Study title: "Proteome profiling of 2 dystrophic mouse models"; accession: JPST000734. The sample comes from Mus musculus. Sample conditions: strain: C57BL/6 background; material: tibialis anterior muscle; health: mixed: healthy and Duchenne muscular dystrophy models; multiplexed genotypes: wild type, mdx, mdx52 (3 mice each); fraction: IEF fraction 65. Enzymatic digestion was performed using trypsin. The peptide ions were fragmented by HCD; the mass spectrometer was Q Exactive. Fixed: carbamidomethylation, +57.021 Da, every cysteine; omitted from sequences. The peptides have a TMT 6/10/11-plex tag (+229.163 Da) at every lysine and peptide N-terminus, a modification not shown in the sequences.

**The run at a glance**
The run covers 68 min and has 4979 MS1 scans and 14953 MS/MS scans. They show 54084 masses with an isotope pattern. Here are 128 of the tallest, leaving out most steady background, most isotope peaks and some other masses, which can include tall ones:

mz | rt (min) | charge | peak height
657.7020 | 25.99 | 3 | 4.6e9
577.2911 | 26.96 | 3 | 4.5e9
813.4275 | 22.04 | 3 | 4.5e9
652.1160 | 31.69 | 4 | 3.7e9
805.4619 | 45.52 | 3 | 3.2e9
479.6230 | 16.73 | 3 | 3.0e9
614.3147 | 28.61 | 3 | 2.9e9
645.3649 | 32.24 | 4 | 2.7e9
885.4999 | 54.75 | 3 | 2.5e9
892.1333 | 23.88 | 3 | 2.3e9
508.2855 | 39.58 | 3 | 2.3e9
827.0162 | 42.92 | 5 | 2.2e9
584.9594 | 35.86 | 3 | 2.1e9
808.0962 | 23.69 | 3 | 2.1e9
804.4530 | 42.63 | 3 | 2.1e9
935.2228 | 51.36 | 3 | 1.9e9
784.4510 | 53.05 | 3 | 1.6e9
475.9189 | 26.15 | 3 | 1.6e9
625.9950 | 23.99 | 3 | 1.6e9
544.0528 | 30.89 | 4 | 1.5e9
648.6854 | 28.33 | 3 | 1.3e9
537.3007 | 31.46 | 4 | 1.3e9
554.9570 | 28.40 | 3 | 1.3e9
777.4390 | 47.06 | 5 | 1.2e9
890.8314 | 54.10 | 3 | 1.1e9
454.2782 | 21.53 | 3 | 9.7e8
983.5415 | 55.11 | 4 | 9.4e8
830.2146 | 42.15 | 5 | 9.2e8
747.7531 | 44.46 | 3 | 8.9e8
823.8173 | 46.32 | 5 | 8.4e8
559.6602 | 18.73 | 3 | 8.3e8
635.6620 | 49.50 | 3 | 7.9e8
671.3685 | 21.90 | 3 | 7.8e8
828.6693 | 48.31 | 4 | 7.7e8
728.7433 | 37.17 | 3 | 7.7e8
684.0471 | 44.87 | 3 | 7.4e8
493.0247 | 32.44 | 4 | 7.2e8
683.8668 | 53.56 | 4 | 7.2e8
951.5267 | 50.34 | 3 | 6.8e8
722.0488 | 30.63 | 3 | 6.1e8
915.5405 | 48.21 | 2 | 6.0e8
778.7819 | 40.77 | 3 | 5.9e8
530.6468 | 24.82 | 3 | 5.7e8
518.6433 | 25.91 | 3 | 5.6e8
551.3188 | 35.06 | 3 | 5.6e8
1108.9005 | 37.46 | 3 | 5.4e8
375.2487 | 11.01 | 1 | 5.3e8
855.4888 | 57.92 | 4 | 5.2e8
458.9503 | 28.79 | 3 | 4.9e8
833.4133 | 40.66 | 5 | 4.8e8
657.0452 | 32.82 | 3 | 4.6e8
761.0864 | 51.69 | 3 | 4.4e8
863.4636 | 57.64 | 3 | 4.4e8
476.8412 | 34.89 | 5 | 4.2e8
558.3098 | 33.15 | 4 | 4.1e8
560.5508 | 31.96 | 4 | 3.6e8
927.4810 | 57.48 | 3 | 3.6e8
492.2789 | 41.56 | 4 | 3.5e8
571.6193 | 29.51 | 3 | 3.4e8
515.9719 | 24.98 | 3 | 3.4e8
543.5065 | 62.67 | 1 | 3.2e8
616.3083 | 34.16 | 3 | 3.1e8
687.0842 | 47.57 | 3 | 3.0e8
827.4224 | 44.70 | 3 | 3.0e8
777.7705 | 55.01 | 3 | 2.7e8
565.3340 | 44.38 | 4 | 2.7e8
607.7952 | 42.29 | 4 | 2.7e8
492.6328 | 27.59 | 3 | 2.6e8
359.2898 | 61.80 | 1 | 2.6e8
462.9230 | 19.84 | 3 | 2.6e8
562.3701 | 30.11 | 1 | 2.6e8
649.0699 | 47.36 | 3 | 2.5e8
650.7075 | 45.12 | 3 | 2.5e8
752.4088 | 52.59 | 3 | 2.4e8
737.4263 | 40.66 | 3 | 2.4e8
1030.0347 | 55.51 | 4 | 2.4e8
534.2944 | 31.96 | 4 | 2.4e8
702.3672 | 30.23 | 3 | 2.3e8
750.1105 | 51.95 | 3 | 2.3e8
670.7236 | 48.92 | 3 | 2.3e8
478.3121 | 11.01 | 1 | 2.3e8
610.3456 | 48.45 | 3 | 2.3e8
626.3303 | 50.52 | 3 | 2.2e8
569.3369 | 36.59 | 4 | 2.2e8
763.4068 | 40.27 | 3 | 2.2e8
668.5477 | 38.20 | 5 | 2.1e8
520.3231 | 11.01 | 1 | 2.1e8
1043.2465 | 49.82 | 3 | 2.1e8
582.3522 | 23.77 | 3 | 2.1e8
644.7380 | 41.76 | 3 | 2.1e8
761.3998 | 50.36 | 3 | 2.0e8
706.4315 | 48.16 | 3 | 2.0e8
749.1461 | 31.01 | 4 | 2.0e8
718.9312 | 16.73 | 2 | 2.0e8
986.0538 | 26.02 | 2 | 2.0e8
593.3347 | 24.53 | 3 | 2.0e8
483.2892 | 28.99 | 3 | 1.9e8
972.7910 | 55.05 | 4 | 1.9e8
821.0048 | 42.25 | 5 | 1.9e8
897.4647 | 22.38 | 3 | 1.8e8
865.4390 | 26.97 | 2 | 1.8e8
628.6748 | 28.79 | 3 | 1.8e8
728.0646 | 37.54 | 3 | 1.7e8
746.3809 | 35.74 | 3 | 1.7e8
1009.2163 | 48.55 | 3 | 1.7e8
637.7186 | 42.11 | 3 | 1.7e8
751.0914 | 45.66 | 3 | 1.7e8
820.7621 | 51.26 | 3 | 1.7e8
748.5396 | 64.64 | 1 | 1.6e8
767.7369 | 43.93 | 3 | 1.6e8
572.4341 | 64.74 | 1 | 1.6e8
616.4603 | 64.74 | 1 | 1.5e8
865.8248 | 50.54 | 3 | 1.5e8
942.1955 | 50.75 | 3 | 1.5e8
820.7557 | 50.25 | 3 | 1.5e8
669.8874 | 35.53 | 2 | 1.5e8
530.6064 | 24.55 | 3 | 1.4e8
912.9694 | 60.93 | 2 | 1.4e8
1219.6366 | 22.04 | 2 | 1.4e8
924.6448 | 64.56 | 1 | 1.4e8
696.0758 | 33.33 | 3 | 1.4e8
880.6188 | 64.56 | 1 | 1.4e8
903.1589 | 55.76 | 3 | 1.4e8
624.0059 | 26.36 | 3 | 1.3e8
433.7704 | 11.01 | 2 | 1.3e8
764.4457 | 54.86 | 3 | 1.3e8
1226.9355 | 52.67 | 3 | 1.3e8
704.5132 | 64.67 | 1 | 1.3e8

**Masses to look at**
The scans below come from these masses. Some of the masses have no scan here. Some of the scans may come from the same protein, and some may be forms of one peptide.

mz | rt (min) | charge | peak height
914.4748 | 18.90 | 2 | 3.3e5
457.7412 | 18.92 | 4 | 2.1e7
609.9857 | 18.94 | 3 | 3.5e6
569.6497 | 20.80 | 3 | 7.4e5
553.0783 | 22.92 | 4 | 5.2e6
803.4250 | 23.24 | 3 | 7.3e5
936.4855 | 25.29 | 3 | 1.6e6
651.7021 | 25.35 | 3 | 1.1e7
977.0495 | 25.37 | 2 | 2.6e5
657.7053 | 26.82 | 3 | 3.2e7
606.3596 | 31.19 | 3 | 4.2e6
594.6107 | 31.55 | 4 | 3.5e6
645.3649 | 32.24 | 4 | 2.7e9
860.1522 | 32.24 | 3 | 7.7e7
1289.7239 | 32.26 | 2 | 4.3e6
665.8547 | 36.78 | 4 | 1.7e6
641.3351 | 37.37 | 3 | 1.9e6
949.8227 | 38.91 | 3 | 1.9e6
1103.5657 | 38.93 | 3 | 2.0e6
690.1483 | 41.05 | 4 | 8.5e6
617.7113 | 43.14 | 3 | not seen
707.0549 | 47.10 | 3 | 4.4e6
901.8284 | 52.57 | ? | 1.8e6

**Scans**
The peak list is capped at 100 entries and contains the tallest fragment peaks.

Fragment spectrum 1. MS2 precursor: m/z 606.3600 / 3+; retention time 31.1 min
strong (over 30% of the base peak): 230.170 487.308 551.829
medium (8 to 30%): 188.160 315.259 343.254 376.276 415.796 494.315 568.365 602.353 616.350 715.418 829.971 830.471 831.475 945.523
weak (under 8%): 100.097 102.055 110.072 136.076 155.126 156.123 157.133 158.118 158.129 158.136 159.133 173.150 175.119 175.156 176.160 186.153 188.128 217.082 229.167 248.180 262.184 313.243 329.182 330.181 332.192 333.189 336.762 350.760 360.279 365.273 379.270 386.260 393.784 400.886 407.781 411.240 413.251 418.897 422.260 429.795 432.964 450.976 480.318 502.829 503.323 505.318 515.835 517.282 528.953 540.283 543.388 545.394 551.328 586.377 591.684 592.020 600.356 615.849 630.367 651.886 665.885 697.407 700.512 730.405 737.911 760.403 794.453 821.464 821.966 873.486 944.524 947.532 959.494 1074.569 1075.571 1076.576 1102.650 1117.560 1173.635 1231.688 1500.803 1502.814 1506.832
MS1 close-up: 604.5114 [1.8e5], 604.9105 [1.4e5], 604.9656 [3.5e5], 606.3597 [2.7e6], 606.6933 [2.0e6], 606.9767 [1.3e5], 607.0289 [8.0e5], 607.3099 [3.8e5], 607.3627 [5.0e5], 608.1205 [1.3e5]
ID: LKGTEDEVE[Dehydrated]K
Confidence in the match: very likely, 90%
Peak identities:
  102.06 imm. E
  230.17 whole tag
  315.26 a1
  343.25 b1
  350.76 b2++
  376.28 y1
  379.27 b3++
  429.80 b4++
  487.31 y2
  494.32 b5++
  551.83 b6++
  568.37 y3-H2O
  586.38 y3
  600.36 precursor-H2O+++
  616.35 b7++
  665.89 b8++
  697.41 y4-H2O
  700.51 b2
  715.42 y4
  737.91 y9++
  959.49 y6
  1102.65 b6
  1117.56 y8
  1231.69 b7

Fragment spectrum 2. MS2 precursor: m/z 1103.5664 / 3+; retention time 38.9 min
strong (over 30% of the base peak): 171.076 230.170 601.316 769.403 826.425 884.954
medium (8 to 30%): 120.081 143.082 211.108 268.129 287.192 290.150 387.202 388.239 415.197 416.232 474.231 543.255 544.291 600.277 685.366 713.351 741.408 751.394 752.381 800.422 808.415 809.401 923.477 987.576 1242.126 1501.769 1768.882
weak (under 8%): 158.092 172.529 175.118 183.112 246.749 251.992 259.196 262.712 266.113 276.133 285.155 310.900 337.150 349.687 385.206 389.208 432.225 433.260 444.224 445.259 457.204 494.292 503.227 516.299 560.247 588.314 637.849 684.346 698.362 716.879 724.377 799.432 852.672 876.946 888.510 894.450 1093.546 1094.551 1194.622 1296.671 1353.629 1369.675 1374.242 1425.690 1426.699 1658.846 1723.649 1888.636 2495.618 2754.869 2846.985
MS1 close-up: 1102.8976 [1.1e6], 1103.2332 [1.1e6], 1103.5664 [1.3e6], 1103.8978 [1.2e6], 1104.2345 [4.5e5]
ID: GEQGPAGPP[Oxidation]GFQGLPGPSGTTGEVGKP[Oxidation]GER
Confidence in the match: likely, 75%
Peak identities:
  120.08 imm. F
  143.08 int P[Oxidation]G-CO
  158.09 y1-NH3
  171.08 int P[Oxidation]G
  175.12 y1
  183.11 int PP[Oxidation]-CO
  211.11 int PP[Oxidation]
  230.17 whole tag
  259.20 a1
  268.13 int GPP[Oxidation]
  276.13 int FQ
  287.19 b1
  388.24 a2
  415.20 int PP[Oxidation]GF
  416.23 b2
  457.20 y4-NH3
  474.23 y4
  494.29 y7++
  503.23 int P[Oxidation]GFQG
  516.30 a3
  543.26 int PP[Oxidation]GFQ
  544.29 b3
  600.28 int PP[Oxidation]GFQG
  601.32 b4
  637.85 y10++
  698.36 b5
  716.88 y12++
  741.41 a6
  751.39 b6-H2O
  752.38 b6-NH3
  769.40 b6
  800.42 y14-NH3++
  808.42 b7-H2O
  809.40 b7-NH3
  826.43 b7
  876.95 y16-H2O++
  888.51 y6
  923.48 b8
  987.58 y7
  1093.55 b10
  1094.55 b10 13C
  1242.13 y23++
  1425.69 b13
  1426.70 b13 13C
  1501.77 y13-H2O

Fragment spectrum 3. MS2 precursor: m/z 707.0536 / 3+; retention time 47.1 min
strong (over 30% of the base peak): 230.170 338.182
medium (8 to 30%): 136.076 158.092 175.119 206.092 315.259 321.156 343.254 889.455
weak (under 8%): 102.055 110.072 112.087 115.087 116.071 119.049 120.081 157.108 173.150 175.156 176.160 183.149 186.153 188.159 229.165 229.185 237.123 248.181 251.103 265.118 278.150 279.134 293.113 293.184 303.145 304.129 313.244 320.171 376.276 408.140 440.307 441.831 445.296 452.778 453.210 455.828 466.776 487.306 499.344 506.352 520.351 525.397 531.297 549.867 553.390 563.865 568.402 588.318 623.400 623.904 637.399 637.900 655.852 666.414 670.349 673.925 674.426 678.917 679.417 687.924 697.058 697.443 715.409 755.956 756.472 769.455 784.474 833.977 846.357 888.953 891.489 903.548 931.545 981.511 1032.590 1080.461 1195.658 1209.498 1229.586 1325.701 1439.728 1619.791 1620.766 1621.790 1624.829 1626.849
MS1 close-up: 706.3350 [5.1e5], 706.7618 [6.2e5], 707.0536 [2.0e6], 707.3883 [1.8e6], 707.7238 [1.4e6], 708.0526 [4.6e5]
ID: LPLKESFTYEDYR
Confidence in the match: near certain, 99%
Peak identities:
  102.06 imm. E
  112.09 imm. R-NH3
  120.08 imm. F
  136.08 imm. Y
  157.11 y1-H2O
  158.09 y1-NH3
  175.12 y1
  230.17 whole tag
  237.12 int TY-CO
  265.12 int TY
  293.11 int YE
  315.26 a1
  320.17 y2-H2O
  321.16 y2-NH3
  338.18 y2
  343.25 b1
  408.14 int YED
  440.31 b2
  453.21 y3
  455.83 b4++
  487.31 int KE
  520.35 b5++
  525.40 a3
  553.39 b3
  563.87 b6++
  568.40 int PLK
  637.40 b7++
  637.90 b7++ 13C
  678.92 b8-H2O++
  679.42 b8-H2O++ 13C
  687.92 b8++
  697.44 int PLKE
  769.46 b9++
  784.47 int PLKES
  833.98 b10++
  846.36 y6
  888.95 y12++
  889.46 y12++ 13C
  891.49 b11++
  931.55 int PLKESF
  1080.46 y8
  1209.50 y9

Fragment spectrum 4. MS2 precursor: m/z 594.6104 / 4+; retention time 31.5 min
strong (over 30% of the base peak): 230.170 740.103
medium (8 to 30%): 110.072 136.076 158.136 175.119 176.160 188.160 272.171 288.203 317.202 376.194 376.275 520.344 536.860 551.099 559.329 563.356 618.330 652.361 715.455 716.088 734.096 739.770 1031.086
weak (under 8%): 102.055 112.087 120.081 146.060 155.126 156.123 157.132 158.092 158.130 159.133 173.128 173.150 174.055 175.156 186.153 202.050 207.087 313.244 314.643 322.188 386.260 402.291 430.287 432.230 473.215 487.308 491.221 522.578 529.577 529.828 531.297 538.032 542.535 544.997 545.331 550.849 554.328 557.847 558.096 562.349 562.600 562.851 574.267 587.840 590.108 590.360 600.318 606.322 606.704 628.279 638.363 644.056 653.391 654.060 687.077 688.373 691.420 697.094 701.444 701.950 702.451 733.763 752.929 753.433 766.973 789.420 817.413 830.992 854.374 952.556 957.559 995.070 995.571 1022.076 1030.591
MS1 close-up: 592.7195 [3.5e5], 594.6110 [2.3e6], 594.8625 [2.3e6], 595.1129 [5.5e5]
ID: SIEEEKEKPKLE
Confidence in the match: near certain, 99%
Peak identities:
  102.06 imm. E
  230.17 whole tag
  317.20 b1
  402.29 a2
  430.29 b2
  520.34 y7+++
  536.86 y5++
  554.33 b8+++
  559.33 b3
  563.36 y8+++
  587.84 b6++
  590.11 precursor-H2O++++
  590.36 precursor-NH3++++
  652.36 b7++
  687.08 y11+++
  688.37 b4
  715.46 y4
  789.42 a5
  817.41 b5
  830.99 b8++

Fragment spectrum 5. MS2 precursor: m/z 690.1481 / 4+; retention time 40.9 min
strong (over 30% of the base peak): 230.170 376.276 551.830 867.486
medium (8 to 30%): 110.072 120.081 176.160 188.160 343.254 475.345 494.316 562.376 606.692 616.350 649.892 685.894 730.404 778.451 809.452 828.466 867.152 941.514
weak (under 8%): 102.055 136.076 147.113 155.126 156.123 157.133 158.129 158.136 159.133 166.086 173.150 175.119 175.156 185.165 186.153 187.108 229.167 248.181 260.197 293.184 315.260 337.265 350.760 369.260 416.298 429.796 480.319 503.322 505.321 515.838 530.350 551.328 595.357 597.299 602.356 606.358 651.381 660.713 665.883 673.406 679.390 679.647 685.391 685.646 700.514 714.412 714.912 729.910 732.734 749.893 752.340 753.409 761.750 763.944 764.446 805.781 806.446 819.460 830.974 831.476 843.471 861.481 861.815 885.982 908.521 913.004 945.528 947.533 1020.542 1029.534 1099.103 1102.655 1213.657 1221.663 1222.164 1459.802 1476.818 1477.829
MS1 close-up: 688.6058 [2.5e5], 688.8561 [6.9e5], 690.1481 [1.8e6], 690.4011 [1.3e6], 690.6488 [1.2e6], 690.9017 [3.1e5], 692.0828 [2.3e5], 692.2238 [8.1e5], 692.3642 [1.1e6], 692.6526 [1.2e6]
Against scan 1, this peptide measures about 940.51 Da heavier. Shared peaks include that scan's b2++, b4++, b5++, b6, b6++, b7++, b8++ and y1.
ID: LKGTEDEVEKYSESVK
Confidence in the match: near certain, 99%
Peak identities:
  102.06 imm. E
  136.08 imm. Y
  187.11 int SV
  230.17 whole tag
  315.26 a1
  343.25 b1
  350.76 b2++
  376.28 y1
  429.80 b4++
  475.35 y2
  494.32 b5++
  551.83 b6++
  562.38 y3
  606.36 b10+++
  606.69 b10+++ 13C
  616.35 b7++
  649.89 y7++
  660.71 b11+++
  665.88 b8++
  673.41 y4-H2O
  685.65 precursor-H2O++++
  685.89 precursor-NH3++++
  700.51 b2
  714.41 y8++
  714.91 y8++ 13C
  730.40 b9++
  732.73 b13+++
  761.75 b14+++
  763.94 y9++
  764.45 y9++ 13C
  778.45 y5
  805.78 y15+++
  819.46 y10-H2O++
  828.47 y10++
  885.98 y11++
  941.51 y6
  1029.53 y14++
  1102.66 b6
  1459.80 b9

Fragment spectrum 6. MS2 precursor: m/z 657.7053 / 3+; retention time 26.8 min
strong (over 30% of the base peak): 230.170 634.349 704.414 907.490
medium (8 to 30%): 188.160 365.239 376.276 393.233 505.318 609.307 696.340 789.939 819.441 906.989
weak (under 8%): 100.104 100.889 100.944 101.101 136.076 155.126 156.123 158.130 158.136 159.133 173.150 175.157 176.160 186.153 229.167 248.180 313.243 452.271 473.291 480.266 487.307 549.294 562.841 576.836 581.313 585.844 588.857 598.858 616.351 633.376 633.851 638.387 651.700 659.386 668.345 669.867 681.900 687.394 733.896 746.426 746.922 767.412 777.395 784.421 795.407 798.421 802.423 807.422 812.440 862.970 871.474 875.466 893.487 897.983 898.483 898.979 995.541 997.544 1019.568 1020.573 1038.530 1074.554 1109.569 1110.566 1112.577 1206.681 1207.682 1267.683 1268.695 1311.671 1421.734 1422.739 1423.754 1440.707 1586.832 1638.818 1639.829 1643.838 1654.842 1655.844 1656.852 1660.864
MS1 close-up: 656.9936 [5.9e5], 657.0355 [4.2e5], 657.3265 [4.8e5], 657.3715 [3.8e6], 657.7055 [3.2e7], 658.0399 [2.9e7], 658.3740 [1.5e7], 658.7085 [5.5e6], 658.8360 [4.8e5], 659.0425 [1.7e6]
ID: YSESVKDAQEK
Confidence in the match: near certain, 99%
Peak identities:
  136.08 imm. Y
  230.17 whole tag
  365.24 a1
  376.28 y1
  393.23 b1
  452.27 a2
  473.29 int KD
  480.27 b2
  487.31 y2-H2O
  505.32 y2
  576.84 b6++
  581.31 a3
  588.86 y6++
  609.31 b3
  616.35 y3-NH3
  633.38 y3
  634.35 b7++
  638.39 y7++
  651.70 precursor-H2O+++
  668.35 a4
  669.87 b8++
  681.90 y8++
  696.34 b4
  704.41 y4
  733.90 b9++
  746.43 y9++
  767.41 a5
  777.40 b5-H2O
  789.94 y10++
  795.41 b5
  798.42 b10++
  819.44 y5
  1267.68 b7
  1268.70 b7 13C

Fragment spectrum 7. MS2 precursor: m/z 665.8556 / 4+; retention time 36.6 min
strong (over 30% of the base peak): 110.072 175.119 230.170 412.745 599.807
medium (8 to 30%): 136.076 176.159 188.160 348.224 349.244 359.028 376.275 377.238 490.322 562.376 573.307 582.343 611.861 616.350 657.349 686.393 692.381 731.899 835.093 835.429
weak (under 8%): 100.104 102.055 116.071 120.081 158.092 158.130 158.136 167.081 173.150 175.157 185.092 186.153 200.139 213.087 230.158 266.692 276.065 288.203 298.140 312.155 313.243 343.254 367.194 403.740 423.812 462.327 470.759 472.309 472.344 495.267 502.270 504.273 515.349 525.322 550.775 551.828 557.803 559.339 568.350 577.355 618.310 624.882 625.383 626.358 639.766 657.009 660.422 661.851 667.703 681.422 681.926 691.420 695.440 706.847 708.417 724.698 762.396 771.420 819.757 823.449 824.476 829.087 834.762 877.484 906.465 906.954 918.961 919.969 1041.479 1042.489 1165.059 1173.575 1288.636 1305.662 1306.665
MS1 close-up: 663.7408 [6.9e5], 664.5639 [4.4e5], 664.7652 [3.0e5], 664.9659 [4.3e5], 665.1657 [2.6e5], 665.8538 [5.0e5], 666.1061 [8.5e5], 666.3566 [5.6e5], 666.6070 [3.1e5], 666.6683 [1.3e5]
ID: FLSDKNSPDVCDEYKR
Confidence in the match: near certain, 99%
Peak identities:
  102.06 imm. E
  120.08 imm. F
  136.08 imm. Y
  158.09 y1-NH3
  175.12 y1
  230.17 whole tag
  266.69 y2++
  312.16 int PDV
  348.22 y3++
  349.24 a1
  377.24 b1
  403.74 y4-H2O++
  412.75 y4++
  462.33 a2
  472.31 b2-H2O
  490.32 b2
  515.35 y2-NH3
  525.32 b5++
  559.34 b3-H2O
  577.36 b3
  582.34 b6++
  599.81 y7++
  657.01 y12+++
  657.35 y12+++ 13C
  692.38 b4
  695.44 y3
  731.90 b9++
  824.48 y4
  918.96 b12++

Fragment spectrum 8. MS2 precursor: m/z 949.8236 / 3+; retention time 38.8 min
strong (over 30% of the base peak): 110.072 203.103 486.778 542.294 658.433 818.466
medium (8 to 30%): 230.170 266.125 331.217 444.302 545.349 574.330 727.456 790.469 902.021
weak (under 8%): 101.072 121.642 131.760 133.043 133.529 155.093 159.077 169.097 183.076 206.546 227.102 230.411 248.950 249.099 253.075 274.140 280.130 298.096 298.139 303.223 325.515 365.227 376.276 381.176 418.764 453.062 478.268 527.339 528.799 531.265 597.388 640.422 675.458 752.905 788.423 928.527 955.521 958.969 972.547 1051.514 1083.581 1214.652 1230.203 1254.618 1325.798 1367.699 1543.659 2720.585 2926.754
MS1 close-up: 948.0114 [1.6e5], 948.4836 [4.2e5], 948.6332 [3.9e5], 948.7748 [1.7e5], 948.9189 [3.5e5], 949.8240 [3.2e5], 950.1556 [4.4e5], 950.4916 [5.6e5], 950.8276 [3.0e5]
ID: TLTLCHQPEATLPARPQEEATAPS
Confidence in the match: very likely, 90%
Peak identities:
  101.07 imm. Q
  110.07 imm. H
  133.04 imm. C(cam)
  169.10 int PA
  203.10 y2
  227.10 int PE
  230.17 whole tag
  266.13 int HQ
  274.14 y3
  280.13 int PEA-H2O
  298.10 int CH
  298.14 int PEA
  303.22 a1
  331.22 b1
  444.30 b2
  478.27 b6++
  527.34 b3-H2O
  542.29 b7++
  545.35 b3
  640.42 b4-H2O
  658.43 b4
  790.47 a5
  818.47 b5
  955.52 b6
  1083.58 b7

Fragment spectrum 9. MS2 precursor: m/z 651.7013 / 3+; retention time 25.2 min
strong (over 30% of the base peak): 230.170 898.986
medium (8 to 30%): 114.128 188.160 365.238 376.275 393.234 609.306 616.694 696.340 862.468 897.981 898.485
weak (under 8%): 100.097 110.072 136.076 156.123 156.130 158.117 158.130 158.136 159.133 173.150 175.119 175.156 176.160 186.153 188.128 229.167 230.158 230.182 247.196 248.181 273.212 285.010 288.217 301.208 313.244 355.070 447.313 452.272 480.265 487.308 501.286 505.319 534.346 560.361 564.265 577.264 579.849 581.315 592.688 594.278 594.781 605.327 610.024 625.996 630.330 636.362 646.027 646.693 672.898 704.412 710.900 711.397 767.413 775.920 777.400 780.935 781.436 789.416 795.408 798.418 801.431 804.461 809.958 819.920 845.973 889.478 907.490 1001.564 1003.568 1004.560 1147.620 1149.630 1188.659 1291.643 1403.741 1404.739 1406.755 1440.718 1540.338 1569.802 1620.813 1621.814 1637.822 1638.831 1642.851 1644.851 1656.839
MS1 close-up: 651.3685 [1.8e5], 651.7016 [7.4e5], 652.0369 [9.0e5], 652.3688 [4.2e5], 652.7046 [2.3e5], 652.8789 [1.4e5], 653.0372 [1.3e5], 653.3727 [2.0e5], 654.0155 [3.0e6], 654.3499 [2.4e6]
Compared with scan 6, the neutral mass is about 18.01 Da lighter. Shared peaks include that scan's b1, b2, b3, b4, b5, y1, y2 and y4. Shifted by that mass, divided by the ion's charge: scan 6's b10++ to 789.42, y5 to 801.43, y6++ to 579.85, y8++ to 672.90, y10++ to 780.94.
ID: YSESVKD[Dehydrated]AQEK
Confidence in the match: very likely, 90%
Peak identities:
  136.08 imm. Y
  230.17 whole tag
  365.24 a1
  376.28 y1
  393.23 b1
  452.27 a2
  480.27 b2
  487.31 y2-H2O
  505.32 y2
  579.85 y6++
  581.32 a3
  609.31 b3
  646.03 precursor-NH3+++
  672.90 y8++
  696.34 b4
  704.41 y4
  767.41 a5
  777.40 b5-H2O
  780.94 y10++
  781.44 y10++ 13C
  789.42 b10++
  795.41 b5
  801.43 y5

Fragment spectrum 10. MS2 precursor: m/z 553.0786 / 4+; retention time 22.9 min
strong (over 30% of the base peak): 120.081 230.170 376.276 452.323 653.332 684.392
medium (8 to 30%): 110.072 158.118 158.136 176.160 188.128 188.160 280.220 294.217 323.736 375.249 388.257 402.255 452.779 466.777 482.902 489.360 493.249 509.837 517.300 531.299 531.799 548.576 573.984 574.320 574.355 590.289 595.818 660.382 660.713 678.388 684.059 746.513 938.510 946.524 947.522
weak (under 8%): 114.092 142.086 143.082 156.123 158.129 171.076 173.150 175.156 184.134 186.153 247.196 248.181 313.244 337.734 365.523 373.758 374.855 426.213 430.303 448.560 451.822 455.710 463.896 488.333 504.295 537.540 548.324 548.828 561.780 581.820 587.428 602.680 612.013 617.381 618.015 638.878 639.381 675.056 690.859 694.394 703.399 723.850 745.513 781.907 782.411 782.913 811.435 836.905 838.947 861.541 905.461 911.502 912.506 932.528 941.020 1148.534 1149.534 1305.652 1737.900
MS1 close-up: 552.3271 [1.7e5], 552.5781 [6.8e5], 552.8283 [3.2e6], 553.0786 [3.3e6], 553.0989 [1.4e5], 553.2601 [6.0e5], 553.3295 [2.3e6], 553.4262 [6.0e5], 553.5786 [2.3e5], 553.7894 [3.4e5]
ID: KSEEEEDGKLK isolated at M+1
Confidence in the match: near certain, 99%
Peak identities:
  230.17 whole tag
  294.22 b1++
  337.73 b2++
  376.28 y1
  402.26 b3++
  452.32 y4++
  466.78 b4++
  489.36 y2
  509.84 y5++
  531.30 b5++
  531.80 b5++ 13C
  548.32 precursor-H2O++++
  548.58 precursor-NH3++++
  548.83 precursor-NH3++++ 13C
  573.98 b9+++
  574.32 b9+++ 13C
  574.36 y6++
  587.43 b1
  595.82 b6++
  638.88 y7++
  639.38 y7++ 13C
  653.33 b7++
  694.39 y8-H2O++
  703.40 y8++
  811.44 y10++
  1305.65 b7

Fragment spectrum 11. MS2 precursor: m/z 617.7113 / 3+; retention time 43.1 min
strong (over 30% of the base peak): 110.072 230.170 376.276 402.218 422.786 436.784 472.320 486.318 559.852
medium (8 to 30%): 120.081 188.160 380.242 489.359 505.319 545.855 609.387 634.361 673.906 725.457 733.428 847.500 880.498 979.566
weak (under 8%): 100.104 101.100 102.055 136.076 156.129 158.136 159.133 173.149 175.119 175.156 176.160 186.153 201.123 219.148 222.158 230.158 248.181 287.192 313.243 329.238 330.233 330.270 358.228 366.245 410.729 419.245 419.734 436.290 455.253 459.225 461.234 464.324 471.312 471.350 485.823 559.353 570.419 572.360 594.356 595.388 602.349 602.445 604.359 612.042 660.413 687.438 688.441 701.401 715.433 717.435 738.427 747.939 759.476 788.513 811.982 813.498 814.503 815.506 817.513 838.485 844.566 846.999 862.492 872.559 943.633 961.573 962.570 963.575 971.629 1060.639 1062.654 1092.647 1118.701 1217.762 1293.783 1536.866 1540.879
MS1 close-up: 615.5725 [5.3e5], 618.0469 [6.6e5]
ID: GDKLVFVEEK
Confidence in the match: near certain, 99%
Peak identities:
  102.06 imm. E
  120.08 imm. F
  230.17 whole tag
  287.19 b1
  376.28 y1
  380.24 b3++
  402.22 b2
  436.78 b4++
  471.35 int KL
  486.32 b5++
  505.32 y2
  559.85 b6++
  570.42 int KLV
  609.39 b7++
  612.04 precursor-NH3+++
  634.36 y3
  673.91 b8++
  725.46 y8++
  733.43 y4
  738.43 b9++
  759.48 b3
  844.57 a4
  862.49 y5-H2O
  872.56 b4
  880.50 y5
  943.63 a5
  971.63 b5
  979.57 y6
  1092.65 y7
  1118.70 b6
  1217.76 b7

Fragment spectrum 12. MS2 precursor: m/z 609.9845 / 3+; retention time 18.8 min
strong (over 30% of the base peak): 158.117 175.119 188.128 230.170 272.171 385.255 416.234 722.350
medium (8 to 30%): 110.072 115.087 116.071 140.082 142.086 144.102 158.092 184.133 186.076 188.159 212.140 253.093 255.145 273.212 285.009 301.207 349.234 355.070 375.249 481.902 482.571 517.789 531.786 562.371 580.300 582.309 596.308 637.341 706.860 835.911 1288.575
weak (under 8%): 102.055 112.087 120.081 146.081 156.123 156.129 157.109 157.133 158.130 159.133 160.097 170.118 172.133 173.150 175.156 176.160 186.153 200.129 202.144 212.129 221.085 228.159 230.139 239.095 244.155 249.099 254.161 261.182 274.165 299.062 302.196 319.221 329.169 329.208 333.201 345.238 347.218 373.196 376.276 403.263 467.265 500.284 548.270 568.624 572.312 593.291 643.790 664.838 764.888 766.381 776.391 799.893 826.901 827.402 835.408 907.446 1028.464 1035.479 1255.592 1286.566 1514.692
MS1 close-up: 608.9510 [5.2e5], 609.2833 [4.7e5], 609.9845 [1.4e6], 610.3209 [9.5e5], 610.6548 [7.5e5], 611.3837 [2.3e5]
ID: ADCKEEHDIPR
Confidence in the match: near certain, 99%
Peak identities:
  102.06 imm. E
  110.07 imm. H
  112.09 imm. R-NH3
  157.11 y1-H2O
  158.09 y1-NH3
  175.12 y1
  230.17 whole tag
  253.09 int HD
  254.16 y2-H2O
  255.15 y2-NH3
  272.17 y2
  273.21 a1
  301.21 b1
  385.26 y3
  416.23 b2
  467.27 b4++
  500.28 y4
  531.79 b5++
  548.27 a3
  596.31 b6++
  637.34 y5
  664.84 b7++
  706.86 y9++
  722.35 b8++
  766.38 y6

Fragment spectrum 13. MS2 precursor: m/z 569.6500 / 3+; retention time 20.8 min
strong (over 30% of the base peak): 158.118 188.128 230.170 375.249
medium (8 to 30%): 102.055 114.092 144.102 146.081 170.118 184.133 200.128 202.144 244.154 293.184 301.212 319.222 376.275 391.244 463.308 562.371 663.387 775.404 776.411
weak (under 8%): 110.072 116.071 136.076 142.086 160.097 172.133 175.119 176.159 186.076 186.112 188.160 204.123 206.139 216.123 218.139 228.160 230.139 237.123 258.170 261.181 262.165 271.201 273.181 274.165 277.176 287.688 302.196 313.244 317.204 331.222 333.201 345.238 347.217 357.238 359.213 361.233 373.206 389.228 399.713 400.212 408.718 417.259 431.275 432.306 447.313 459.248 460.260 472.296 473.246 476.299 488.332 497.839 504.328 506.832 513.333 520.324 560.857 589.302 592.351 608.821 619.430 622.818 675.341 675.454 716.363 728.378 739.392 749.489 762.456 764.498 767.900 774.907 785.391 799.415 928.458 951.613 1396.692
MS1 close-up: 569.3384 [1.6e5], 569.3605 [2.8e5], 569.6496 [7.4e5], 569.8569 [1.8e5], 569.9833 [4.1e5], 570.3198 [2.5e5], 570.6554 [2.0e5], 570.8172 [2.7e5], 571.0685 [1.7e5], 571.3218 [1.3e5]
ID: SE[Methyl]ERAEVAESK
Confidence in the match: long shot, 35%
Peak identities:
  102.06 imm. E
  230.17 whole tag
  317.20 b1
  373.21 b4++
  376.28 y1
  400.21 b5-NH3++
  460.26 b2
  463.31 y2
  473.25 b6++
  589.30 b3
  592.35 y3
  622.82 b9++
  663.39 y4
  728.38 b4-NH3
  762.46 y5
  799.42 b5-NH3
  928.46 b6-NH3

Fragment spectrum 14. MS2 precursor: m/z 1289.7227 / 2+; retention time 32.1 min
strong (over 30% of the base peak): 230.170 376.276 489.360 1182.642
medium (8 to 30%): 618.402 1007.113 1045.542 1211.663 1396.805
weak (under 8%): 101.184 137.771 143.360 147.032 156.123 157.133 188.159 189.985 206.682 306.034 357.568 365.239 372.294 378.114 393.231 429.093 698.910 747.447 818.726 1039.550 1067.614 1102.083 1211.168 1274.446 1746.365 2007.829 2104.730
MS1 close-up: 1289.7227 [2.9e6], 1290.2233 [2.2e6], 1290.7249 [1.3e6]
ID: YSTKEDKYEEEIK
Confidence in the match: near certain, 99%
Peak identities:
  230.17 whole tag
  365.24 a1
  376.28 y1
  393.23 b1
  489.36 y2
  618.40 y3
  698.91 y7++
  747.45 y4
  1039.55 y6
  1045.54 b11++
  1067.61 b5
  1102.08 b12++
  1182.64 b6
  1396.81 y7

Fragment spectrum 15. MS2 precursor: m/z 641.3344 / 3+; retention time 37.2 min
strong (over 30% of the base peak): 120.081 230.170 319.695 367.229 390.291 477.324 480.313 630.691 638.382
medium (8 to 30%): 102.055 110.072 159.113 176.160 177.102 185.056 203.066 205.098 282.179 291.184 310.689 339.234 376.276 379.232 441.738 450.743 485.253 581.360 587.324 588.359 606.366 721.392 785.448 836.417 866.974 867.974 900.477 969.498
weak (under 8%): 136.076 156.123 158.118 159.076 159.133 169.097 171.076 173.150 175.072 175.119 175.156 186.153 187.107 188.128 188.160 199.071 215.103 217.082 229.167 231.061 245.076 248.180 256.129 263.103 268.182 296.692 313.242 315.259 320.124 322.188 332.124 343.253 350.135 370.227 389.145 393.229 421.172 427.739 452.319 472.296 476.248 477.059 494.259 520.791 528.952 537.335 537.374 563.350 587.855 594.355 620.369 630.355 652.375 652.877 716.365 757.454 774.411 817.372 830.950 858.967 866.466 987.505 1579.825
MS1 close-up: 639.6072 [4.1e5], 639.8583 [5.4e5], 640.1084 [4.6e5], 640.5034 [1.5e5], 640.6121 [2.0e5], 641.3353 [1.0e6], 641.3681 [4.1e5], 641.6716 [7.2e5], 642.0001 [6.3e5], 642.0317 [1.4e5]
ID: no confident match

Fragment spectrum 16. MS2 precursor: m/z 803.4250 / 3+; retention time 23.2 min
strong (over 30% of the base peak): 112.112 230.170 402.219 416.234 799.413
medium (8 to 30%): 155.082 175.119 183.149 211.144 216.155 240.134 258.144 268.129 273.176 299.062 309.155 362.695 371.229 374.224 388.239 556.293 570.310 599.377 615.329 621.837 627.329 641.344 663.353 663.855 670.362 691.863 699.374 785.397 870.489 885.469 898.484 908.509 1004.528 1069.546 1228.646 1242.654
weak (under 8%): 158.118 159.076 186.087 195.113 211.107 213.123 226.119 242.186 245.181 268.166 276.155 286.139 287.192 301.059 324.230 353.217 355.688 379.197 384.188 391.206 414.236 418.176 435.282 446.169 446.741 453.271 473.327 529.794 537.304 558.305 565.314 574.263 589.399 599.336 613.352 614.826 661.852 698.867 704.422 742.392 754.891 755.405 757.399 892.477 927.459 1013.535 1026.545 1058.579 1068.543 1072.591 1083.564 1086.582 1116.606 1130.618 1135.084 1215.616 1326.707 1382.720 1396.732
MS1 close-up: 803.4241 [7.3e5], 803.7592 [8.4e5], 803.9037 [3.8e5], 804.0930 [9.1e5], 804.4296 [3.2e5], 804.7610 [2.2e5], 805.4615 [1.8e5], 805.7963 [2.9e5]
ID: GEPGSVGAQGPPGPSGEEGKR
Confidence in the match: very likely, 90%
Peak identities:
  175.12 y1
  230.17 whole tag
  287.19 b1
  388.24 a2
  416.23 b2
  570.31 b4
  589.40 y3
  621.84 y10++
  661.85 y11-NH3++
  670.36 y11++
  698.87 y12++
  1069.55 b10
  1242.65 y10
  1396.73 y12

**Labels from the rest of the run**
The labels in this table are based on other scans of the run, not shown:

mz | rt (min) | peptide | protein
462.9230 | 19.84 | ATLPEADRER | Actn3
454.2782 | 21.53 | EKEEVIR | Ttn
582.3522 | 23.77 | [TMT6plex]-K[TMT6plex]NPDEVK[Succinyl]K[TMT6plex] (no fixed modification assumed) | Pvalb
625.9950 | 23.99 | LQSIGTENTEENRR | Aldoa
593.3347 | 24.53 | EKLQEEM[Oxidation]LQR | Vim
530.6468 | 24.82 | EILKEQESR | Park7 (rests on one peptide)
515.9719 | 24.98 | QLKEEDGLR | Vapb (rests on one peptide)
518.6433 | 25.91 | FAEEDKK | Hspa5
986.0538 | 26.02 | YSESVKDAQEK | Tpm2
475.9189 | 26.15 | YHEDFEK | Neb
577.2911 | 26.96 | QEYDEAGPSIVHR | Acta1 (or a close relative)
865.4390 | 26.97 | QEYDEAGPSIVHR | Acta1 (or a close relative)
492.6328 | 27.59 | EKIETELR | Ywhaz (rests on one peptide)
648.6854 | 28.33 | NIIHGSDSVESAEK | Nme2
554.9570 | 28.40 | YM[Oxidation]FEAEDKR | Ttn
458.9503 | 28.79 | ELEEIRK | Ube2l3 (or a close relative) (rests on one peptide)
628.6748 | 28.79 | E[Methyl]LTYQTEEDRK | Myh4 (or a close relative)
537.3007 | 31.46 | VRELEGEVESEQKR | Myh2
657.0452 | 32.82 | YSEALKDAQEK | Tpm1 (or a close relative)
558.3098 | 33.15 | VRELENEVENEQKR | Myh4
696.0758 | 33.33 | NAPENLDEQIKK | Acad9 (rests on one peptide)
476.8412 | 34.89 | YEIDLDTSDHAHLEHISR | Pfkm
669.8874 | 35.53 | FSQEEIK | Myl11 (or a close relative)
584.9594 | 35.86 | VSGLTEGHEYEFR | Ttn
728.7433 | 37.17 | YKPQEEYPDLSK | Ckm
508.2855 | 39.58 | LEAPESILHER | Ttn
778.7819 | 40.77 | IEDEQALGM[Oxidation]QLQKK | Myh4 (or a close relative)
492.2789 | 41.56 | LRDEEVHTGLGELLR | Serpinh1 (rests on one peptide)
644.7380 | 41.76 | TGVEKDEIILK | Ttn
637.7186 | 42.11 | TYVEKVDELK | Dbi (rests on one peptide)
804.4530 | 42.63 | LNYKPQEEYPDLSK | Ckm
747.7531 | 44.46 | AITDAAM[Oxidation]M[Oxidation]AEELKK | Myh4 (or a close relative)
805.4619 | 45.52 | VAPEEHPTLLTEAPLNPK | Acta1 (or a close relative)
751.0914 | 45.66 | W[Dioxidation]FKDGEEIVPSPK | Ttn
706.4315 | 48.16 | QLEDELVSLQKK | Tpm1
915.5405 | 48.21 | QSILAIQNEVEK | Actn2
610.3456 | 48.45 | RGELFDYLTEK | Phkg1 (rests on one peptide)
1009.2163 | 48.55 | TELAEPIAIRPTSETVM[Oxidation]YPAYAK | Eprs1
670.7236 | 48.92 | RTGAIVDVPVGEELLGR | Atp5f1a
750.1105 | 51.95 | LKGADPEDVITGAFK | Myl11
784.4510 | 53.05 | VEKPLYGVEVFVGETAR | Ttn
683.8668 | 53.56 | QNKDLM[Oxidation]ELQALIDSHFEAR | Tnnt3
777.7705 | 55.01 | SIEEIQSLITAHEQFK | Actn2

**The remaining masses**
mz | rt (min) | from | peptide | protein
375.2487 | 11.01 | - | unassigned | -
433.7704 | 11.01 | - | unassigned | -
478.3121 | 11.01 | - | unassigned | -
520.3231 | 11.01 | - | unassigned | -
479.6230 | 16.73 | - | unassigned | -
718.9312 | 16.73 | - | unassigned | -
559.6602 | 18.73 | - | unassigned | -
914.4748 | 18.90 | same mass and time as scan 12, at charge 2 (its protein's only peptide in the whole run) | ADCKEEHDIPR | Ppa2 (rests on one peptide)
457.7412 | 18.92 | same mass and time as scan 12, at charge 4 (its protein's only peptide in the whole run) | ADCKEEHDIPR | Ppa2 (rests on one peptide)
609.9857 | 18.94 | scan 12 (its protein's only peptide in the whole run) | ADCKEEHDIPR | Ppa2 (rests on one peptide)
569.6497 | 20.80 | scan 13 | SE[Methyl]ERAEVAESK (only a guess) | Tpm2, if the peptide is right
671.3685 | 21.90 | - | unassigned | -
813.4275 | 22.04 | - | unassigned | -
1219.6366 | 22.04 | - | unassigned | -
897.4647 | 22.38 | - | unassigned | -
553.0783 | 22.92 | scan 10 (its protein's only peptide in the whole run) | KSEEEEDGKLK isolated at M+1 | Top1 (rests on one peptide)
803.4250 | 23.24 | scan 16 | GEPGSVGAQGPPGPSGEEGKR | Col1a2
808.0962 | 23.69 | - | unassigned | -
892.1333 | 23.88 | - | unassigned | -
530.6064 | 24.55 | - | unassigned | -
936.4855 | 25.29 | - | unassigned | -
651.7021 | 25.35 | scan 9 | YSESVKD[Dehydrated]AQEK | Tpm2
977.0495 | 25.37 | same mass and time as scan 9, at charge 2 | YSESVKD[Dehydrated]AQEK | Tpm2
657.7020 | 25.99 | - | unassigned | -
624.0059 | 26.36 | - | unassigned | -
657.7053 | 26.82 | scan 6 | YSESVKDAQEK | Tpm2
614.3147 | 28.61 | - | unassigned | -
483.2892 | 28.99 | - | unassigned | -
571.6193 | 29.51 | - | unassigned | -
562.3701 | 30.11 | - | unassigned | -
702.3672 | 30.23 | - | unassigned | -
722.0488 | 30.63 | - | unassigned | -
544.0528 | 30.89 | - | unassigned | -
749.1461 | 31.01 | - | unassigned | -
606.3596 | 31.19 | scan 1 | LKGTEDEVE[Dehydrated]K | Tpm2
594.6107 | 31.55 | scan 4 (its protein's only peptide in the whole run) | SIEEEKEKPKLE | Aig1 (rests on one peptide)
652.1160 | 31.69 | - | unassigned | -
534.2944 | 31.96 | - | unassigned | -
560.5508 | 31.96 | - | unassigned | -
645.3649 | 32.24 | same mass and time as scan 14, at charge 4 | YSTKEDKYEEEIK | Tpm2
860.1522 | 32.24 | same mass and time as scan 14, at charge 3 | YSTKEDKYEEEIK | Tpm2
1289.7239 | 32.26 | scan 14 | YSTKEDKYEEEIK | Tpm2
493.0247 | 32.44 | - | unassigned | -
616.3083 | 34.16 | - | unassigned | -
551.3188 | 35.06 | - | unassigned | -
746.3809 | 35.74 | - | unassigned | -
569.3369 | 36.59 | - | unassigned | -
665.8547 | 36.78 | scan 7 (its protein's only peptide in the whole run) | FLSDKNSPDVCDEYKR | Ankrd1 (rests on one peptide)
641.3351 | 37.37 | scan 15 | unassigned | -
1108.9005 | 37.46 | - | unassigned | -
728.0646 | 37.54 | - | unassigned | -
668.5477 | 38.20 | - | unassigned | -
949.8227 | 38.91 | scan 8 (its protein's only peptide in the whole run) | TLTLCHQPEATLPARPQEEATAPS | Trim65 (rests on one peptide)
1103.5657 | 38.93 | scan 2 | GEQGPAGPP[Oxidation]GFQGLPGPSGTTGEVGKP[Oxidation]GER (uncertain) | Col1a2, if the peptide is right
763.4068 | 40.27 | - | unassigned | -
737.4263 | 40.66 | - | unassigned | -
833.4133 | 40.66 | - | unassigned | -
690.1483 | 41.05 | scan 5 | LKGTEDEVEKYSESVK | Tpm2
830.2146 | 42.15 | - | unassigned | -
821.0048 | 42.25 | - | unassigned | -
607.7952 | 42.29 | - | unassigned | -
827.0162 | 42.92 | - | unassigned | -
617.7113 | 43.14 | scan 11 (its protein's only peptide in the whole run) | GDKLVFVEEK | Senp8 (rests on one peptide)
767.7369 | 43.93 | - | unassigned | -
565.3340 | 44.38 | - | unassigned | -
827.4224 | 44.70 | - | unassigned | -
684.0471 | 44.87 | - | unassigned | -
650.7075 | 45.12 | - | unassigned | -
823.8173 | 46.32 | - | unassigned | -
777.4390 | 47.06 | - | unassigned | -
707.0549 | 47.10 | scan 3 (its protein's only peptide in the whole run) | LPLKESFTYEDYR | Setd3 (rests on one peptide)
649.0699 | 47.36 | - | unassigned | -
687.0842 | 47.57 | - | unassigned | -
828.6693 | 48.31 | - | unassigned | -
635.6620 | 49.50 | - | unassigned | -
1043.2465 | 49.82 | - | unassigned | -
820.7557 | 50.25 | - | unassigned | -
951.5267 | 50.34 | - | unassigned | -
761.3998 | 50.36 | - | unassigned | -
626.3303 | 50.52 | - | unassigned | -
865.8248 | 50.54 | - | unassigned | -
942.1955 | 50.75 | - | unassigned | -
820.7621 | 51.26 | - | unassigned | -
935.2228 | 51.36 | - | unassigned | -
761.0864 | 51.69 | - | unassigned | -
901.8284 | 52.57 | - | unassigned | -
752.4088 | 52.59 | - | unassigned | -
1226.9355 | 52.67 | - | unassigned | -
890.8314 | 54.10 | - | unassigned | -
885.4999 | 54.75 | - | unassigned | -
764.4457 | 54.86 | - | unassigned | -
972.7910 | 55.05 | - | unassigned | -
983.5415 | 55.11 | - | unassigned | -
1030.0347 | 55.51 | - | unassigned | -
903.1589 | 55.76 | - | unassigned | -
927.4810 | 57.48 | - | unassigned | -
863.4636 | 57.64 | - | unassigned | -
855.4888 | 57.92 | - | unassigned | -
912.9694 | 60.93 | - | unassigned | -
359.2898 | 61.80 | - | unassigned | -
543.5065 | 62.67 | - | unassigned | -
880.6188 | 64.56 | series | likely a PEG-type polymer or detergent, one of a series with steps of C2H4O | -
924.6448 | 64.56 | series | likely a PEG-type polymer or detergent, one of a series with steps of C2H4O | -
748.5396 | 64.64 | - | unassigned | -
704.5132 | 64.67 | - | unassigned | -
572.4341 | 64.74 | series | likely a PEG-type polymer or detergent, one of a series with steps of C2H4O | -
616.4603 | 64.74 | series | likely a PEG-type polymer or detergent, one of a series with steps of C2H4O | -

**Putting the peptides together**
- Scans 1, 5, 6, 9 and 14: 4 peptides of Tropomyosin beta chain (Tpm2, P58774). These scans cover residues 50-70 and 214-226 of its 284 residues. Scan 13 may belong here too.